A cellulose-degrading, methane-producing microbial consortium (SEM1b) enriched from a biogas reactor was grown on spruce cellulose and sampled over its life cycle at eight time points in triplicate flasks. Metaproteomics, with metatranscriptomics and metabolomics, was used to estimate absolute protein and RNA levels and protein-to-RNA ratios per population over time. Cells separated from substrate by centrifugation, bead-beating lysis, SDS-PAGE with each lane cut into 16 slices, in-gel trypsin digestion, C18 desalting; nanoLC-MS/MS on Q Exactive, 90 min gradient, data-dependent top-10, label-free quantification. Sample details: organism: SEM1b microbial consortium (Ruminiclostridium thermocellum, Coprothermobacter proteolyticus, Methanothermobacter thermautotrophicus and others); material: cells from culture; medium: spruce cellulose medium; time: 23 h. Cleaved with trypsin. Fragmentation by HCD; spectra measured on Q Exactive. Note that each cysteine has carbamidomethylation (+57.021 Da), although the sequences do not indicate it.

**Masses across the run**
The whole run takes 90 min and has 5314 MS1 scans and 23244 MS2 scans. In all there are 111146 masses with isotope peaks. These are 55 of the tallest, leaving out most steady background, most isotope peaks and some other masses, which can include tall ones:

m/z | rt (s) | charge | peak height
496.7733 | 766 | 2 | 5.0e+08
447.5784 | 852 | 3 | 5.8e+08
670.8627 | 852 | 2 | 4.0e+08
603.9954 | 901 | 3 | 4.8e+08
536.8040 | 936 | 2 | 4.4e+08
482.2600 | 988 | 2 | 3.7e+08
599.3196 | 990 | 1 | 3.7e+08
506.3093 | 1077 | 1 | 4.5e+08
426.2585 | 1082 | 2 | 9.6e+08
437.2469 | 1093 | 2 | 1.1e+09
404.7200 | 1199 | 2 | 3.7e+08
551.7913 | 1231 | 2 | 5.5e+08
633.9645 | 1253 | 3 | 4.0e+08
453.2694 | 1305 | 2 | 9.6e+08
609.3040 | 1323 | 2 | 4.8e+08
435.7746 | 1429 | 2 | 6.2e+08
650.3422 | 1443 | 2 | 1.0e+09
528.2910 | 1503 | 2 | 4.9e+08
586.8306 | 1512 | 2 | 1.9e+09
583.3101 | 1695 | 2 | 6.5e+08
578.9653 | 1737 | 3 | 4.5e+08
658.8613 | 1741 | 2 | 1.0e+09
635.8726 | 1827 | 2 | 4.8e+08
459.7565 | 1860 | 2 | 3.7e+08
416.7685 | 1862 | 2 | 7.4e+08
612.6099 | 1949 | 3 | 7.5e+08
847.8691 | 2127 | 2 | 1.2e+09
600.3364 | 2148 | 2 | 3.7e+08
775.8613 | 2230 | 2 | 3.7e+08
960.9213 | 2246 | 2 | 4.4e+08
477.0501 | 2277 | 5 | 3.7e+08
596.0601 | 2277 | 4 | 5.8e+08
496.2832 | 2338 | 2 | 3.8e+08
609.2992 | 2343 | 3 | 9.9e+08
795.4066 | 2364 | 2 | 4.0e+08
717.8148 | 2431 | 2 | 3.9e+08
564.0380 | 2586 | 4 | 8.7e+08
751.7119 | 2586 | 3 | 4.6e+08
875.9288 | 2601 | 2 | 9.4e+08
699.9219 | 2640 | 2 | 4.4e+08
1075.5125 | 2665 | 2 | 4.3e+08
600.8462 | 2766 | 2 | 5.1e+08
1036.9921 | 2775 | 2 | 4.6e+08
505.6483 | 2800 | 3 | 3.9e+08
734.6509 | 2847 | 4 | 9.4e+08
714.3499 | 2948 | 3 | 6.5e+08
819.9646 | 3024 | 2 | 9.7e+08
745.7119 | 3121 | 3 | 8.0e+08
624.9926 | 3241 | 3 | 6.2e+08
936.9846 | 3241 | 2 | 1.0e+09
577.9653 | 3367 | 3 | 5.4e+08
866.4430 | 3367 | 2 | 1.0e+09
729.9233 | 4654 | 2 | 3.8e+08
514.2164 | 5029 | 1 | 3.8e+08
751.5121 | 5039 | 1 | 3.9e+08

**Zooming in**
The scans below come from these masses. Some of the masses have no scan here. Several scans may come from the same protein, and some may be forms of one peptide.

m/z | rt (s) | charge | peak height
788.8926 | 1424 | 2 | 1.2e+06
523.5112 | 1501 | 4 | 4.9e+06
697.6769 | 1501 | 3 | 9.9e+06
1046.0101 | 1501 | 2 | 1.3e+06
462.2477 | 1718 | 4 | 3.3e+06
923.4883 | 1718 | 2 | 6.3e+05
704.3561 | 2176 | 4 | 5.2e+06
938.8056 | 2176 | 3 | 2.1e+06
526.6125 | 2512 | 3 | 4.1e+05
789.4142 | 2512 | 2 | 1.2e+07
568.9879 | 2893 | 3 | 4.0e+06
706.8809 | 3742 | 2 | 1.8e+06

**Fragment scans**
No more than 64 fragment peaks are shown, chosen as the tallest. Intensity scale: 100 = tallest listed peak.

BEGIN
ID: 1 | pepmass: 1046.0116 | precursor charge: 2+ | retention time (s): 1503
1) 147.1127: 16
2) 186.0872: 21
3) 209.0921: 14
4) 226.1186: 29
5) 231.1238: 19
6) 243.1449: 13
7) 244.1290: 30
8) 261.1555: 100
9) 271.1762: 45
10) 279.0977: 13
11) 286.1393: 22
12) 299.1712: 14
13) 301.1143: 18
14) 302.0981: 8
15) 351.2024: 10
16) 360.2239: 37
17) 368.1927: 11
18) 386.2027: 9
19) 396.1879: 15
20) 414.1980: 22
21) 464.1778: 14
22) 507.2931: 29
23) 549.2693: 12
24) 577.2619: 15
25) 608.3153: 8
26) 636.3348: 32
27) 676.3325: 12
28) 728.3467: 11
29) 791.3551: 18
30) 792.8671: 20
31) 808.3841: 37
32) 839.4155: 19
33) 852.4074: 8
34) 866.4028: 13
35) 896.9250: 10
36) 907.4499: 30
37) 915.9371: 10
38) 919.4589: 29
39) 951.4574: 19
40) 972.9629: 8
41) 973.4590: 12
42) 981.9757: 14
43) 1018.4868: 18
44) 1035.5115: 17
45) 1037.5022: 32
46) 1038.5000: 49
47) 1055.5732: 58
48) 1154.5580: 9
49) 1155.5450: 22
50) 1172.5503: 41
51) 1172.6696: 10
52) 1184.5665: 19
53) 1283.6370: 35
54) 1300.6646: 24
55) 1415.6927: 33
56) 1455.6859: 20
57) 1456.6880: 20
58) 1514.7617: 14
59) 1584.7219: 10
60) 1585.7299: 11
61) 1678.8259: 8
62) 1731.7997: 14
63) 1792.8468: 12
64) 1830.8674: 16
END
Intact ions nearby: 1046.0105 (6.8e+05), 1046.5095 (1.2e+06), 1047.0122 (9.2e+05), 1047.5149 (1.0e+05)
Assignment: GAGIDYVDKHQVGDEFVNK (firm)
Identified fragments: y2 at 261.1555 | b10-H2O at 1038.5000 | a4 at 271.1762 | y7 at 808.3841 | y3 at 360.2239 | b12 at 1283.6370 | y12 at 1415.6927 | y5 at 636.3348 | parent-NH3(2+) at 1037.5022 | y2-NH3 at 244.1290 | y8 at 907.4499 | y4 at 507.2931 | b9 at 919.4589 | y11 at 1300.6646 | y10-NH3 at 1155.5450 | int. GID at 286.1393 | b5 at 414.1980 | b3 at 186.0872 | b14 13C at 1456.6880 | b14 at 1455.6859 | b15(2+) at 792.8671 | b11 at 1184.5665 | y14(2+) at 839.4155 | y9-NH3 at 1018.4868 | b8 at 791.3551 | y9 at 1035.5115 | b17 at 1830.8674 | y1 at 147.1127 | b5-H2O at 396.1879 | b6 at 577.2619 | b4 at 299.1712 | b16 at 1731.7997 | y13 at 1514.7617 | y17(2+) at 981.9757 | int. DY at 279.0977 | b16(2+) at 866.4028 | y2-H2O at 243.1449 | y17-NH3(2+) at 973.4590 | a6 at 549.2693 | b7 at 676.3325 | y15 at 1792.8468 | b14(2+) at 728.3467 | b15 13C at 1585.7299 | y15(2+) at 896.9250 | b17(2+) at 915.9371 | b15 at 1584.7219 | a5 at 386.2027 | y10-H2O at 1154.5580 | b18(2+) at 972.9629 | int. GDE at 302.0981

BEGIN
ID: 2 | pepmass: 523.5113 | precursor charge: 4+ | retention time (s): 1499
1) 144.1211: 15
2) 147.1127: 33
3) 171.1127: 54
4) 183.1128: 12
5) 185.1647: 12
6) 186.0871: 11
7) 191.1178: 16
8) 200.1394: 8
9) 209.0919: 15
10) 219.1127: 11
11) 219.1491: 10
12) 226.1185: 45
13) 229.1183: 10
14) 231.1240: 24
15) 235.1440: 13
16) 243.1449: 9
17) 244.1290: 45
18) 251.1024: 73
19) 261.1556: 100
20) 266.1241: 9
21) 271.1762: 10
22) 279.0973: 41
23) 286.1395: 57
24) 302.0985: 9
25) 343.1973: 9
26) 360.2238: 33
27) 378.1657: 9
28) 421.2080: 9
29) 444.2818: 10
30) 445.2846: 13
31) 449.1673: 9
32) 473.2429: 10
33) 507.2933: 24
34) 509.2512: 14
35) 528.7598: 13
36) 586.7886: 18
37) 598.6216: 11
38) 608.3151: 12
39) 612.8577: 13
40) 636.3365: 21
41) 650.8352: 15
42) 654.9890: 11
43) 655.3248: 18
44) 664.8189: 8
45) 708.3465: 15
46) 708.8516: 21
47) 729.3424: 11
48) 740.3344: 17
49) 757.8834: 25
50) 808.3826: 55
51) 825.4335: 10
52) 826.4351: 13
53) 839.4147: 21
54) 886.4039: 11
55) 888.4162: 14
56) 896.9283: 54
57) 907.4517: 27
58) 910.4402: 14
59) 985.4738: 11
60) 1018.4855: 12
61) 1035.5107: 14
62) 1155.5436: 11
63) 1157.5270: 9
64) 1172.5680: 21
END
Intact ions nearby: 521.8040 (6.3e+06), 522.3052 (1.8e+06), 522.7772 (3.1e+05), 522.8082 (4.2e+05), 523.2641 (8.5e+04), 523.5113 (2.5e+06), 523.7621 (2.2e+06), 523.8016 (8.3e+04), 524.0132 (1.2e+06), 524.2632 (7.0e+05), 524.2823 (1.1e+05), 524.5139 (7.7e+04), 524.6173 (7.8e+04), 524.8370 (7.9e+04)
The same neutral mass as scan 1, in a different charge state and at about the same time. Recurring here: that scan's y3, y4, y5, y7, y8, y9, y14(2+) and y15(2+).
Assignment: GAGIDYVDKHQVGDEFVNK (firm)
Identified fragments: y2 at 261.1556 | int. DY-CO at 251.1024 | int. GID at 286.1395 | y7 at 808.3826 | int. GI at 171.1127 | y15(2+) at 896.9283 | y2-NH3 at 244.1290 | int. DY at 279.0973 | y1 at 147.1127 | y3 at 360.2238 | y8 at 907.4517 | y13(2+) at 757.8834 | y4 at 507.2933 | y10 at 1172.5680 | y14(2+) at 839.4147 | y5 at 636.3365 | y12(2+) 13C at 708.8516 | y10(2+) at 586.7886 | y17(3+) 13C at 655.3248 | y12(2+) at 708.3465 | y11(2+) at 650.8352 | y9 at 1035.5107 | y15-NH3(2+) at 888.4162 | y9-H2O(2+) at 509.2512 | b10(2+) at 528.7598 | y9-NH3 at 1018.4855 | b3 at 186.0871 | y10-NH3 at 1155.5436 | y17(3+) at 654.9890 | int. ID at 229.1183 | int. HQ at 266.1241 | int. DYV at 378.1657 | y3-NH3 at 343.1973 | int. GDE at 302.0985 | int. GDEF at 449.1673 | y2-H2O at 243.1449

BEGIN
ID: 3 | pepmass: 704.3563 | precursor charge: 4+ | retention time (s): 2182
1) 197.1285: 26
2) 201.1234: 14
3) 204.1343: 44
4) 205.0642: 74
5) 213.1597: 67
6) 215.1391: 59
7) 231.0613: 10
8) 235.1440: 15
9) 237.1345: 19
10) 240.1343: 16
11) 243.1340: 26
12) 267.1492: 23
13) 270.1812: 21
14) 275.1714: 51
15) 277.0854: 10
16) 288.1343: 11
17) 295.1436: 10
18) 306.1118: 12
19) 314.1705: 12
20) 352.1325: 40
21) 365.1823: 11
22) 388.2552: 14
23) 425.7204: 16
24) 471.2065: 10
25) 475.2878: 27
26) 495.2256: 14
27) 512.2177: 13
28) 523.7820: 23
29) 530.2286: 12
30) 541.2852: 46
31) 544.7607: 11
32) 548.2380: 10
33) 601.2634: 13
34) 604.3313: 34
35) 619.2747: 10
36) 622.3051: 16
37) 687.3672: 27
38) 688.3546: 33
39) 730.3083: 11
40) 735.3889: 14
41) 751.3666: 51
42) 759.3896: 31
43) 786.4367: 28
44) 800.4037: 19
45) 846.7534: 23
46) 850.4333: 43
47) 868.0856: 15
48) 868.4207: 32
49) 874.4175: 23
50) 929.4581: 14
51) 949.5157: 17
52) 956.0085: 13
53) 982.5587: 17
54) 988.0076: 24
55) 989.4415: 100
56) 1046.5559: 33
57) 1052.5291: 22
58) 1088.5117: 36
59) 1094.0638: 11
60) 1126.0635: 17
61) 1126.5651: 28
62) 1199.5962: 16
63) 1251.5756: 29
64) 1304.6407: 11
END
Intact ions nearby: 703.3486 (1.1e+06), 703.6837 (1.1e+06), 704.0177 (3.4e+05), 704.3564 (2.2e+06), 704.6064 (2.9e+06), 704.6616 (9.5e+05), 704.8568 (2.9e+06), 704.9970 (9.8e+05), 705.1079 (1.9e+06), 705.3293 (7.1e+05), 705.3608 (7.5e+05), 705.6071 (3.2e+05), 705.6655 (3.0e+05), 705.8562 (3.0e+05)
Assignment: LVGM(ox)FFEGEVEKKEEPVVM(ox)ESIAGK (firm)
Identified fragments: b2 at 213.1597 | y7 at 751.3666 | y3 at 275.1714 | y2 at 204.1343 | y8 at 850.4333 | int. GM(ox)F at 352.1325 | y6 at 604.3313 | y10 at 1046.5559 | parent-CH4SO(4+) at 688.3546 | y23(3+) 13C at 868.4207 | y8-CH4SO at 786.4367 | y20(2+) 13C at 1126.5651 | y5 at 475.2878 | y7-CH4SO at 687.3672 | y18(2+) at 988.0076 | y10(2+) at 523.7820 | y19(2+) at 1052.5291 | b3 at 270.1812 | y10-CH4SO at 982.5587 | y20(2+) at 1126.0635 | y21(2+) at 1199.5962 | y8(2+) at 425.7204 | y23(3+) at 868.0856 | y4 at 388.2552 | y18-CH4SO(2+) at 956.0085 | y20-CH4SO(2+) at 1094.0638 | y12 at 1304.6407

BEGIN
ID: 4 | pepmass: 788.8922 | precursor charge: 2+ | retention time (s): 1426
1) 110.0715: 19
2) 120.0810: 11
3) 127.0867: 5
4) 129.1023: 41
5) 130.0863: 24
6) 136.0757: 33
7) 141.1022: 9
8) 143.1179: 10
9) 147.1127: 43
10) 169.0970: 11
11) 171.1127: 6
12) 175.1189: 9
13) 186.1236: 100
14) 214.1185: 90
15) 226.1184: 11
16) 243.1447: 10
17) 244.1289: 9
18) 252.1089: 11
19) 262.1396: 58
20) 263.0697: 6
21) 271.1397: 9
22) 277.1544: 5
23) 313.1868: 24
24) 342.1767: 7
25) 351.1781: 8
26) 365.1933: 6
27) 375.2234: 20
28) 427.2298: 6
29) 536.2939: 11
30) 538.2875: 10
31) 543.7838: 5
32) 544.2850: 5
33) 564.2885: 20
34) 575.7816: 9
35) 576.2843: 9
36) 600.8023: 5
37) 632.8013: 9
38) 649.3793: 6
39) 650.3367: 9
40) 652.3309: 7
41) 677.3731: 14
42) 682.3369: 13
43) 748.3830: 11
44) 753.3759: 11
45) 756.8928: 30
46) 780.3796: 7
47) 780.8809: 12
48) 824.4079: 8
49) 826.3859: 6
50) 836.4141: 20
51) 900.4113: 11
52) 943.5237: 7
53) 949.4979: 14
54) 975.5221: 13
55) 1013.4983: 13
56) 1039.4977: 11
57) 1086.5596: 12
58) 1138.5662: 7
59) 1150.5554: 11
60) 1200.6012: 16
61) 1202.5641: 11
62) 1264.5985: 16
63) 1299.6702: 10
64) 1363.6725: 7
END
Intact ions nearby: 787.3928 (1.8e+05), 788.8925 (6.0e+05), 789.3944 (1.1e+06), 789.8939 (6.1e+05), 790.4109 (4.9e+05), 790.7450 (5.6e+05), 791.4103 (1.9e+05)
Assignment: NVVNHLM(ox)TNYLDK (firm)
Identified fragments: a2 at 186.1236 | b2 at 214.1185 | y2 at 262.1396 | y1 at 147.1127 | y1-H2O at 129.1023 | immonium Y at 136.0757 | parent-CH4SO(2+) at 756.8928 | y1-NH3 at 130.0863 | b3 at 313.1868 | y3 at 375.2234 | y7-CH4SO at 836.4141 | b5 at 564.2885 | immonium H at 110.0715 | y10 at 1264.5985 | y10-CH4SO at 1200.6012 | b6 at 677.3731 | y8-CH4SO at 949.4979 | y8 at 1013.4983 | y11(2+) at 682.3369 | parent-NH3(2+) 13C at 780.8809 | y9-CH4SO at 1086.5596 | a5 at 536.2939 | int. NH at 252.1089 | y6 at 753.3759 | b10 at 1202.5641 | y7 at 900.4113 | y9 at 1150.5554 | b9 at 1039.4977 | y4 at 538.2875 | y11-CH4SO at 1299.6702 | y9(2+) 13C at 576.2843 | y11-CH4SO(2+) at 650.3367 | y2-H2O at 244.1289 | y9(2+) at 575.7816 | y10(2+) at 632.8013 | int. VNH at 351.1781 | b7 at 824.4079 | b10-CH4SO at 1138.5662 | y5 at 652.3309 | parent-NH3(2+) at 780.3796 | y11 at 1363.6725 | b4 at 427.2298 | int. NHL at 365.1933 | a6 at 649.3793 | y10-CH4SO(2+) at 600.8023 | int. YL at 277.1544 | y9-CH4SO(2+) 13C at 544.2850 | y9-CH4SO(2+) at 543.7838

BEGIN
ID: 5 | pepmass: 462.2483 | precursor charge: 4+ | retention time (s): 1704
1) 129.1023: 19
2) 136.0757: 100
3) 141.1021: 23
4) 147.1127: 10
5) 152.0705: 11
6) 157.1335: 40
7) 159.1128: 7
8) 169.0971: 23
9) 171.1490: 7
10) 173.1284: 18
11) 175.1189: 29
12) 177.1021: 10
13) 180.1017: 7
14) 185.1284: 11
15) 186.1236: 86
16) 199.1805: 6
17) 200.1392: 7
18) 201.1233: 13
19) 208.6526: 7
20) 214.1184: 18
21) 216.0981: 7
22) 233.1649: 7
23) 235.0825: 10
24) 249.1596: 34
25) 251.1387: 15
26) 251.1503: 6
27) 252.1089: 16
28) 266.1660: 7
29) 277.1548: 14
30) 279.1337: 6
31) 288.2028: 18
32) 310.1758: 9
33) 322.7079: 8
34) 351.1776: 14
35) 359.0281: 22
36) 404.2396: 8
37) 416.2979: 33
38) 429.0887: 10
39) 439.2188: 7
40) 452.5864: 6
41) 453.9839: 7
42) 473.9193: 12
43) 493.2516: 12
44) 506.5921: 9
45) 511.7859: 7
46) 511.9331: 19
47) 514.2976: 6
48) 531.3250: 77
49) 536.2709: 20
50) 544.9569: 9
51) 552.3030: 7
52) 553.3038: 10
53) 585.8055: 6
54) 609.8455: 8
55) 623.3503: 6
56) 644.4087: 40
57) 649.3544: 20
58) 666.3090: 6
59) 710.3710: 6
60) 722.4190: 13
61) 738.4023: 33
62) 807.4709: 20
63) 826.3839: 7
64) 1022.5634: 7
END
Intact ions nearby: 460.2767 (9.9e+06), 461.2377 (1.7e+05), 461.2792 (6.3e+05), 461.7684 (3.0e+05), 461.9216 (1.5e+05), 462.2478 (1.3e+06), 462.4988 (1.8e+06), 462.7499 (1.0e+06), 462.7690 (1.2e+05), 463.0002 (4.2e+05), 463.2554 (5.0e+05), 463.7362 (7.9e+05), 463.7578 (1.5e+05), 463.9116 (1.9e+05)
Relative to scan 4, the neutral mass is about 269.19 Da heavier. Recurring here: scan 4's b2. Shifted by that mass: scan 4's y1 to 416.2979 (y3 here), y2 to 531.3250 (y4 here), y3 to 644.4087 (y5 here), y4 to 807.4709 (y6 here), y6 to 1022.5634 (y8 here).
Assignment: NVVNHLM(ox)TNYLDKLR (firm)
Identified fragments: immonium Y at 136.0757 | a2 at 186.1236 | y4 at 531.3250 | y5 at 644.4087 | int. YL-CO at 249.1596 | y3 at 416.2979 | y1 at 175.1189 | y6 at 807.4709 | y12(3+) at 511.9331 | y2 at 288.2028 | b2 at 214.1184 | int. NH at 252.1089 | int. VNH at 351.1776 | int. YL at 277.1548 | y11(3+) at 473.9193 | y13(3+) at 544.9569 | y5(2+) at 322.7079 | y6(2+) at 404.2396 | y8 at 1022.5634 | y3(2+) at 208.6526 | int. TN at 216.0981 | y8(2+) at 511.7859 | y4(2+) at 266.1660 | y3-NH3(2+) at 200.1392 | int. HL at 251.1503 | y4-NH3 at 514.2976 | y11(2+) at 710.3710

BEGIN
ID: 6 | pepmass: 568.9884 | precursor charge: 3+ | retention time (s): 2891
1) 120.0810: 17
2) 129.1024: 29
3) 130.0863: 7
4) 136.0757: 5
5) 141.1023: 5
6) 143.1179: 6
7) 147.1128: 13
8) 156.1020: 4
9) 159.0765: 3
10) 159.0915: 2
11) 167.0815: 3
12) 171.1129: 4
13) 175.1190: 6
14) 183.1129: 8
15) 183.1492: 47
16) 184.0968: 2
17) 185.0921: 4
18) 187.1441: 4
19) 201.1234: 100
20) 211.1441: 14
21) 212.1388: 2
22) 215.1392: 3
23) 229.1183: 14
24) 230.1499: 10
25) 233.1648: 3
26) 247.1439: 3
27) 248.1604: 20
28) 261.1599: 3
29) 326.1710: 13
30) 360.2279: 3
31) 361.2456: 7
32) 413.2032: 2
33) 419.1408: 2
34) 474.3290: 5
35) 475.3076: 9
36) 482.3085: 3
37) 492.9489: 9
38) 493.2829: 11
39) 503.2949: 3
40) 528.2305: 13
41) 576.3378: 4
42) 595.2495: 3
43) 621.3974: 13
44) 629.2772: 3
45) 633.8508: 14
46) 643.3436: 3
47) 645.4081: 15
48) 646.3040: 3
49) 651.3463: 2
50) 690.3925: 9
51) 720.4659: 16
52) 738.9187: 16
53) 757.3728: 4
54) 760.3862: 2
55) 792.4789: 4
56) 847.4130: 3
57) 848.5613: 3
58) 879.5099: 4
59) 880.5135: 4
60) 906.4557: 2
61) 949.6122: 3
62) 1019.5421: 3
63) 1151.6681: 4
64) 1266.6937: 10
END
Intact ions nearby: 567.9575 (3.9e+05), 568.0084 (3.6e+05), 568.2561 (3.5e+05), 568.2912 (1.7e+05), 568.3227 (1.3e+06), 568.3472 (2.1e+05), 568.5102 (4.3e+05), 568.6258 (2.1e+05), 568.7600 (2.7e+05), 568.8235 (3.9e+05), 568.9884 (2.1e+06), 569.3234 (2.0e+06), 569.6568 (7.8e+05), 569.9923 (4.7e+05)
Assignment: DLPIDSDTKVFLLTK (firm)
Identified fragments: a2 at 201.1234 | int. LP-CO at 183.1492 | y1-H2O at 129.1024 | y2 at 248.1604 | immonium F at 120.0810 | y6 at 720.4659 | y13(2+) at 738.9187 | y11(2+) at 633.8508 | int. LP at 211.1441 | b2 at 229.1183 | int. PIDSD at 528.2305 | y5 at 621.3974 | y1 at 147.1128 | b3 at 326.1710 | y13(3+) 13C at 493.2829 | y11 at 1266.6937 | y2-H2O at 230.1499 | y12(2+) at 690.3925 | y8(2+) at 475.3076 | y13(3+) at 492.9489 | y1-NH3 at 130.0863 | y3 at 361.2456 | y4 at 474.3290 | y10(2+) at 576.3378 | int. LT-CO at 187.1441 | y10 at 1151.6681 | int. FL at 261.1599 | int. LT at 215.1392 | y8 at 949.6122 | int. FL-CO at 233.1648 | y7 at 848.5613 | int. PIDSDT at 629.2772 | int. VFL at 360.2279 | int. VF at 247.1439 | int. PIDS at 413.2032 | int. DSDT at 419.1408

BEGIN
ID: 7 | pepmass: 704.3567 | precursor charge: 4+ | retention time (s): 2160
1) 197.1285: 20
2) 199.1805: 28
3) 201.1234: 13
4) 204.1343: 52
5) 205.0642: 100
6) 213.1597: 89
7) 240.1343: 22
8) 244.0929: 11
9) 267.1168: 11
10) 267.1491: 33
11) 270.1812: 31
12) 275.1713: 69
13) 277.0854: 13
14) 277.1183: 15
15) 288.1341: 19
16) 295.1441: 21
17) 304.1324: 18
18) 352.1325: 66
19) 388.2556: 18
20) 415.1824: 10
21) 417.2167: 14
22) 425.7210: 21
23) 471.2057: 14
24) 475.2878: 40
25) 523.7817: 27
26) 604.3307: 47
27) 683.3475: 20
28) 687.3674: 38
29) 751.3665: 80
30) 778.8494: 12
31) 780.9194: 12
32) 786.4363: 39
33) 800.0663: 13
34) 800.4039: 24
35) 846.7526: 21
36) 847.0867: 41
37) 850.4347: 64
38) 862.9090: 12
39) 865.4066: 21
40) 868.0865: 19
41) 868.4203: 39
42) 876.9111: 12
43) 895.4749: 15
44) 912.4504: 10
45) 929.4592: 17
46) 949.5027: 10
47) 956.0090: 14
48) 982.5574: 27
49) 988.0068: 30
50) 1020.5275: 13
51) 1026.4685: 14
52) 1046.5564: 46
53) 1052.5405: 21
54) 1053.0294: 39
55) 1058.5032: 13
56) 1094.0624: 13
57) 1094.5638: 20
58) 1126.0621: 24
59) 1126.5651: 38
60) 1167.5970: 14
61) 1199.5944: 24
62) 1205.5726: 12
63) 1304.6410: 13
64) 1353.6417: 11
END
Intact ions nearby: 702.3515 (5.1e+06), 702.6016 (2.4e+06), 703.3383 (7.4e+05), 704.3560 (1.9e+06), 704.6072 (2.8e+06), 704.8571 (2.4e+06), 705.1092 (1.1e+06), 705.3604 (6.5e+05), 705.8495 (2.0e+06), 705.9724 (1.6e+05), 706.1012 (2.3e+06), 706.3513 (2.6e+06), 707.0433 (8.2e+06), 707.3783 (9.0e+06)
Same precursor as scan 3 and at about the same time. The peaks in common include that scan's y8(2+), y10, y10(2+), y12, y18(2+), y20(2+), y21(2+) and y23(3+).
Assignment: LVGM(ox)FFEGEVEKKEEPVVM(ox)ESIAGK (firm)
Identified fragments: int. GM(ox) at 205.0642 | b2 at 213.1597 | y7 at 751.3665 | y3 at 275.1713 | int. GM(ox)F at 352.1325 | y8 at 850.4347 | y2 at 204.1343 | y6 at 604.3307 | y10 at 1046.5564 | y5 at 475.2878 | y8-CH4SO at 786.4363 | y23(3+) 13C at 868.4203 | y7-CH4SO at 687.3674 | y20(2+) 13C at 1126.5651 | int. FF-CO at 267.1491 | b3 at 270.1812 | y18(2+) at 988.0068 | y10-CH4SO at 982.5574 | y10(2+) at 523.7817 | y21(3+) 13C at 800.4039 | y21(2+) at 1199.5944 | y20(2+) at 1126.0621 | y8(2+) at 425.7210 | int. FF at 295.1441 | y20-CH4SO(2+) 13C at 1094.5638 | int. PV at 197.1285 | y23(3+) at 868.0865 | int. VGM(ox) at 304.1324 | y4 at 388.2556 | int. FE at 277.1183 | b4 at 417.2167 | y18-CH4SO(2+) at 956.0090 | b9 at 1026.4685 | y21-CH4SO(2+) at 1167.5970 | y12 at 1304.6410 | y21(3+) at 800.0663 | int. SI at 201.1234 | y20-CH4SO(2+) at 1094.0624 | int. M(ox)E at 277.0854 | y14(2+) at 780.9194 | b21-NH3(2+) at 1205.5726 | y9 at 949.5027 | int. EGEV at 415.1824

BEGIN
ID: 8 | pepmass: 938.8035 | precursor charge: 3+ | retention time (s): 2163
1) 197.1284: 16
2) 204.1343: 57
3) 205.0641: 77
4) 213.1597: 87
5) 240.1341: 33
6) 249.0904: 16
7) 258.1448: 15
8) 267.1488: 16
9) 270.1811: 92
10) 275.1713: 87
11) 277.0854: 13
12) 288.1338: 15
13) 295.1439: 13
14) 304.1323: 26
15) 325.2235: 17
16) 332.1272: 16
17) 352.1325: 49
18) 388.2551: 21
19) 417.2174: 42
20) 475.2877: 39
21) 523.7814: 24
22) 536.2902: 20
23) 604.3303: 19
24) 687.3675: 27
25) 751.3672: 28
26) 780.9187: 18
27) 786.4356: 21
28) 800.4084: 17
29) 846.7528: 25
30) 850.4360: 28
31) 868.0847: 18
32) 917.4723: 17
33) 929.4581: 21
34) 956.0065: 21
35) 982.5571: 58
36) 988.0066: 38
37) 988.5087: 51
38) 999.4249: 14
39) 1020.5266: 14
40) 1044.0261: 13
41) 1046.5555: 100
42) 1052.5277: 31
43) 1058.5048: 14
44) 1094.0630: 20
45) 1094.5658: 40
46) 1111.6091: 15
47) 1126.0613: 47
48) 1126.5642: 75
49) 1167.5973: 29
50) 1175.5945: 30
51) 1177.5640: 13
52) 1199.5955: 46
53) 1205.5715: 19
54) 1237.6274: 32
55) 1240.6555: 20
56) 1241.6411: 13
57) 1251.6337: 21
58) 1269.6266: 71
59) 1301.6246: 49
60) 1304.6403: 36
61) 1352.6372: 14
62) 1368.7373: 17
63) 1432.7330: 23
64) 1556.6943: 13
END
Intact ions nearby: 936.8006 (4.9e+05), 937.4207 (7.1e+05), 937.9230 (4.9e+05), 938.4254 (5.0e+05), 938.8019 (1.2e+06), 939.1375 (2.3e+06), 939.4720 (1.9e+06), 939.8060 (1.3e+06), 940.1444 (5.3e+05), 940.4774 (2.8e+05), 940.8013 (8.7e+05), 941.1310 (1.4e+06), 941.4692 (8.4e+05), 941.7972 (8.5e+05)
Same neutral mass as scan 3, at another charge and at about the same time. Shared peaks include that scan's y10, y10(2+), y12, y18(2+), y19(2+), y20(2+), y21(2+) and y23(3+).
Assignment: LVGM(ox)FFEGEVEKKEEPVVM(ox)ESIAGK (firm)
Identified fragments: y10 at 1046.5555 | b3 at 270.1811 | y3 at 275.1713 | b2 at 213.1597 | int. GM(ox) at 205.0641 | y20(2+) 13C at 1126.5642 | y23-CH4SO(2+) at 1269.6266 | y10-CH4SO at 982.5571 | y2 at 204.1343 | y18(2+) 13C at 988.5087 | y23(2+) at 1301.6246 | int. GM(ox)F at 352.1325 | y20(2+) at 1126.0613 | y21(2+) at 1199.5955 | b4 at 417.2174 | y20-CH4SO(2+) 13C at 1094.5658 | y5 at 475.2877 | y18(2+) at 988.0066 | y12 at 1304.6403 | y19(2+) at 1052.5277 | y11 at 1175.5945 | y21-CH4SO(2+) at 1167.5973 | y7 at 751.3672 | y8 at 850.4360 | y7-CH4SO at 687.3675 | int. VGM(ox) at 304.1323 | y10(2+) at 523.7814 | y13 at 1432.7330 | y4 at 388.2551 | y8-CH4SO at 786.4356 | y18-CH4SO(2+) at 956.0065 | y20-CH4SO(2+) at 1094.0630 | y6 at 604.3303 | b21-NH3(2+) at 1205.5715 | y23(3+) at 868.0847 | y14(2+) at 780.9187 | parent-CH4SO(3+) at 917.4723 | y13-CH4SO at 1368.7373 | int. FF-CO at 267.1488 | int. M(ox)E-CO at 249.0904 | int. PV at 197.1284 | y3-NH3 at 258.1448 | y19-CH4SO(2+) at 1020.5266 | int. FF at 295.1439 | int. M(ox)E at 277.0854

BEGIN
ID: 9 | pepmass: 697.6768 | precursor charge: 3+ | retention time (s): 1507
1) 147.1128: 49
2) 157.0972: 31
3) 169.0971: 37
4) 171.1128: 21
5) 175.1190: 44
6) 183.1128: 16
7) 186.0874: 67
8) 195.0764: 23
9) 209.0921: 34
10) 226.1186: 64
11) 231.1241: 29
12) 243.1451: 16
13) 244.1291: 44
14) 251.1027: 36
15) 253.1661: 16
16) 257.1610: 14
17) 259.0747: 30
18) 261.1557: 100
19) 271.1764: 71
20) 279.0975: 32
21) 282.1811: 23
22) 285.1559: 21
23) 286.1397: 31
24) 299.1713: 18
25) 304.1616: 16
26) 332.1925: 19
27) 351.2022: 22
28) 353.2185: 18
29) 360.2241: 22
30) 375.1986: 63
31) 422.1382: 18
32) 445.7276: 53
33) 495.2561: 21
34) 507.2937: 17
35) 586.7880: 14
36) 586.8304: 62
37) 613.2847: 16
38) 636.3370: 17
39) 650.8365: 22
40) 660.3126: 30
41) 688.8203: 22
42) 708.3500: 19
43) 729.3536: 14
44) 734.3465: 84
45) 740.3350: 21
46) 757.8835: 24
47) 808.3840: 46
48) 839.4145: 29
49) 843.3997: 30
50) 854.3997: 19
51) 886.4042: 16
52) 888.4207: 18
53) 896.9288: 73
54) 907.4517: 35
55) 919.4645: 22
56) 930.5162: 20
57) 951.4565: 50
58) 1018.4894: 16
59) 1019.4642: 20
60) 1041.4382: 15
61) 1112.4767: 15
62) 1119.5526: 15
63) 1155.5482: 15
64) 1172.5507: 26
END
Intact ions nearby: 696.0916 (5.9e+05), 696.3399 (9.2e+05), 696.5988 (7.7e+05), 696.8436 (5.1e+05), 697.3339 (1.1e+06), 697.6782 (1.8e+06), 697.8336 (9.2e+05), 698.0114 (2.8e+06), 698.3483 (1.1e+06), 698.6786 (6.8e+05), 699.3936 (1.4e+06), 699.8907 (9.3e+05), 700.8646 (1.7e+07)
Same neutral mass as scan 1, in a different charge state and at about the same time. The peaks in common include that scan's y2, y3, y4, y5, y7, y8, y14(2+) and y15(2+).
Assignment: GAGIDYVDKHQVGDEFVNK (firm)
Identified fragments: y2 at 261.1557 | y15(2+) at 896.9288 | a4 at 271.1764 | b3 at 186.0874 | y1 at 147.1128 | y7 at 808.3840 | y2-NH3 at 244.1291 | y8 at 907.4517 | int. GID at 286.1397 | y14(2+) at 839.4145 | y13(2+) at 757.8835 | y3 at 360.2241 | y11(2+) at 650.8365 | int. QVG at 285.1559 | y12(2+) at 708.3500 | b4 at 299.1713 | y15-NH3(2+) at 888.4207 | y4 at 507.2937 | y5 at 636.3370 | y2-H2O at 243.1451 | y9-NH3 at 1018.4894 | y10-NH3 at 1155.5482 | y10(2+) at 586.7880
Likely also present: QM(ox)YLNAYYGGAK [z=2] - y4 at 332.1925 | y5 at 495.2561 | y7 at 729.3536 | y8 at 843.3997 | y10 at 1119.5526

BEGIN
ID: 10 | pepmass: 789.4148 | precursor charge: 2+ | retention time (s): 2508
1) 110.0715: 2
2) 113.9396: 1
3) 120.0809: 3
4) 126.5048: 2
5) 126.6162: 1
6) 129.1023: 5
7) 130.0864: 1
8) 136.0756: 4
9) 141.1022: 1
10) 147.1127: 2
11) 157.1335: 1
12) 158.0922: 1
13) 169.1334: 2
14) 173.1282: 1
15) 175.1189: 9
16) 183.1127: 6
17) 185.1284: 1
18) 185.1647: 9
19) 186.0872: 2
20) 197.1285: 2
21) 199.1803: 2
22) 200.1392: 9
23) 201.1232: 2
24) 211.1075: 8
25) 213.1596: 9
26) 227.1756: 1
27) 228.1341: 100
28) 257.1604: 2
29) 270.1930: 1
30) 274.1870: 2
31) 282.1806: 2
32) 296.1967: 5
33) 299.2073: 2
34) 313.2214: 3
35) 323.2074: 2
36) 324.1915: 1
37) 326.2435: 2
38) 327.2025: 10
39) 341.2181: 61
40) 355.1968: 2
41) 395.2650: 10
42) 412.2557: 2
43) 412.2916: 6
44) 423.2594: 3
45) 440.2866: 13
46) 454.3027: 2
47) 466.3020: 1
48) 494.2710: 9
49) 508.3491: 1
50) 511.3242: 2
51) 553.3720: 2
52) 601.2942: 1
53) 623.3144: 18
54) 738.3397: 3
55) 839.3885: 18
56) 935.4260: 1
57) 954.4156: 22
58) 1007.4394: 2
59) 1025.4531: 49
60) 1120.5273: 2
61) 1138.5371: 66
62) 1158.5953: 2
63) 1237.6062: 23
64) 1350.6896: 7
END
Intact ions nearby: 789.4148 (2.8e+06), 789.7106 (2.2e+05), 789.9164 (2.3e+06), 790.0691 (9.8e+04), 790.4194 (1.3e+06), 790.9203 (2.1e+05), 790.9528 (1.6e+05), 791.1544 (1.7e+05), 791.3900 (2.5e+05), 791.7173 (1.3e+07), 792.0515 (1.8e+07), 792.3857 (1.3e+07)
Assignment: LNLVIADTDEGYVR (firm)
Identified fragments: b2 at 228.1341 | y10 at 1138.5371 | b3 at 341.2181 | y9 at 1025.4531 | y11 at 1237.6062 | y8 at 954.4156 | y7 at 839.3885 | y5 at 623.3144 | b4 at 440.2866 | int. NLV at 327.2025 | y1 at 175.1189 | int. LV-CO at 185.1647 | a2 at 200.1392 | int. LV at 213.1596 | y4 at 494.2710 | b2-NH3 at 211.1075 | y12 at 1350.6896 | a4 at 412.2916 | immonium Y at 136.0756 | b4-NH3 at 423.2594 | y6 at 738.3397 | a3 at 313.2214 | b3-H2O at 323.2074 | y10-H2O at 1120.5273 | y2 at 274.1870 | int. LVI at 326.2435 | y9-H2O at 1007.4394 | b5 at 553.3720 | y2-NH3 at 257.1604 | int. IA at 185.1284 | b3-NH3 at 324.1915 | y1-NH3 at 158.0922 | int. IA-CO at 157.1335

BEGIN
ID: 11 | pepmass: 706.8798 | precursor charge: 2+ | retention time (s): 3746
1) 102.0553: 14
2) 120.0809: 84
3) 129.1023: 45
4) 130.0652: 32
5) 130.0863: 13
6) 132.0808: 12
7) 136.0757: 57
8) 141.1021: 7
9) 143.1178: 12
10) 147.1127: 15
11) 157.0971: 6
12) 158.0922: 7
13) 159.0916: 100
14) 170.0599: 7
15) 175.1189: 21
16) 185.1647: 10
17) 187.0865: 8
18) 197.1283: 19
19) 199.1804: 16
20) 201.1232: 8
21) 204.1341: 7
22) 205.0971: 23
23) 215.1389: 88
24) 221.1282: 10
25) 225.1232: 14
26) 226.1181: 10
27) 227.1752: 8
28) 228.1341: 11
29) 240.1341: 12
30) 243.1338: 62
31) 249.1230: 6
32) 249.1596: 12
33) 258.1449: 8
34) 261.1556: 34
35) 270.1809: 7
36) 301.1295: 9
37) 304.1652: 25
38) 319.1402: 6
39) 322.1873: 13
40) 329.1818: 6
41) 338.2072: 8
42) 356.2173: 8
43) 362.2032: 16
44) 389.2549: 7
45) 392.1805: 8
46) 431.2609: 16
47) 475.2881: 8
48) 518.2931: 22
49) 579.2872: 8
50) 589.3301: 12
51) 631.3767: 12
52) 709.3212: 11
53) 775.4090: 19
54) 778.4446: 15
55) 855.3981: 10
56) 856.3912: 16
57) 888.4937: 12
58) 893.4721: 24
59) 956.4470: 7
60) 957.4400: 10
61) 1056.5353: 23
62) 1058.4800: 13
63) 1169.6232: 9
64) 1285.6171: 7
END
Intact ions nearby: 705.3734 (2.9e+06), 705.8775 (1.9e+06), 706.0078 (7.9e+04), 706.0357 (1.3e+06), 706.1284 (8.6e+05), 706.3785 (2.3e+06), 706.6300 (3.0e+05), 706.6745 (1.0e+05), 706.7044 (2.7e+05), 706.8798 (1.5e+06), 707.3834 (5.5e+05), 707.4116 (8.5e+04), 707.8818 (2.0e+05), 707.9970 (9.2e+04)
Assignment: ELLYDFLSGLNK with an M+1 precursor (firm)
Identified fragments: a2 at 215.1389 | immonium F at 120.0809 | b2 at 243.1338 | immonium Y at 136.0757 | y1-H2O at 129.1023 | y2 at 261.1556 | y8 at 893.4721 | y9 at 1056.5353 | y5 at 518.2931 | y4 at 431.2609 | int. LL-CO at 199.1804 | y1 at 147.1127 | y7 at 778.4446 | a1 at 102.0553 | b2-H2O at 225.1232 | y1-NH3 at 130.0863 | int. LSG-H2O at 240.1341 | y6 at 631.3767 | int. LN at 228.1341 | y10 at 1169.6232 | int. LS at 201.1232 | int. LL at 227.1752 | int. LYD at 392.1805 | b3-H2O at 338.2072 | b3 at 356.2173 | int. LSG at 258.1449

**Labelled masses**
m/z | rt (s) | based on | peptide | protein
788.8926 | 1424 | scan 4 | NVVNHLM(ox)TNYLDK | AAA domain-containing protein (A3DKA7)
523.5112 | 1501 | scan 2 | GAGIDYVDKHQVGDEFVNK | AAA domain-containing protein (A3DKA7)
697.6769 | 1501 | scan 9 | GAGIDYVDKHQVGDEFVNK | AAA domain-containing protein (A3DKA7)
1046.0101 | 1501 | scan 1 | GAGIDYVDKHQVGDEFVNK | AAA domain-containing protein (A3DKA7)
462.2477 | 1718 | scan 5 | NVVNHLM(ox)TNYLDKLR | AAA domain-containing protein (A3DKA7)
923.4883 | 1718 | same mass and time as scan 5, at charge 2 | NVVNHLM(ox)TNYLDKLR | AAA domain-containing protein (A3DKA7)
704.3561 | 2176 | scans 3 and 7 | LVGM(ox)FFEGEVEKKEEPVVM(ox)ESIAGK | AAA domain-containing protein (A3DKA7)
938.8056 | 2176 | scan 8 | LVGM(ox)FFEGEVEKKEEPVVM(ox)ESIAGK | AAA domain-containing protein (A3DKA7)
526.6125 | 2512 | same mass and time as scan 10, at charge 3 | LNLVIADTDEGYVR | AAA domain-containing protein (A3DKA7)
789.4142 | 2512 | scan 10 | LNLVIADTDEGYVR | AAA domain-containing protein (A3DKA7)
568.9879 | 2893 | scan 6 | DLPIDSDTKVFLLTK | AAA domain-containing protein (A3DKA7)
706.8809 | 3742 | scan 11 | ELLYDFLSGLNK with an M+1 precursor | AAA domain-containing protein (A3DKA7)

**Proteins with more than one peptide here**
- Scans 1, 2, 3, 4, 5, 6, 7, 8, 9, 10 and 11: 7 peptides of AAA domain-containing protein (Cthe_3191, A3DKA7, Acetivibrio thermocellus). These scans cover residues 4-32, 40-51, 65-79 and 86-129 of its 406 residues.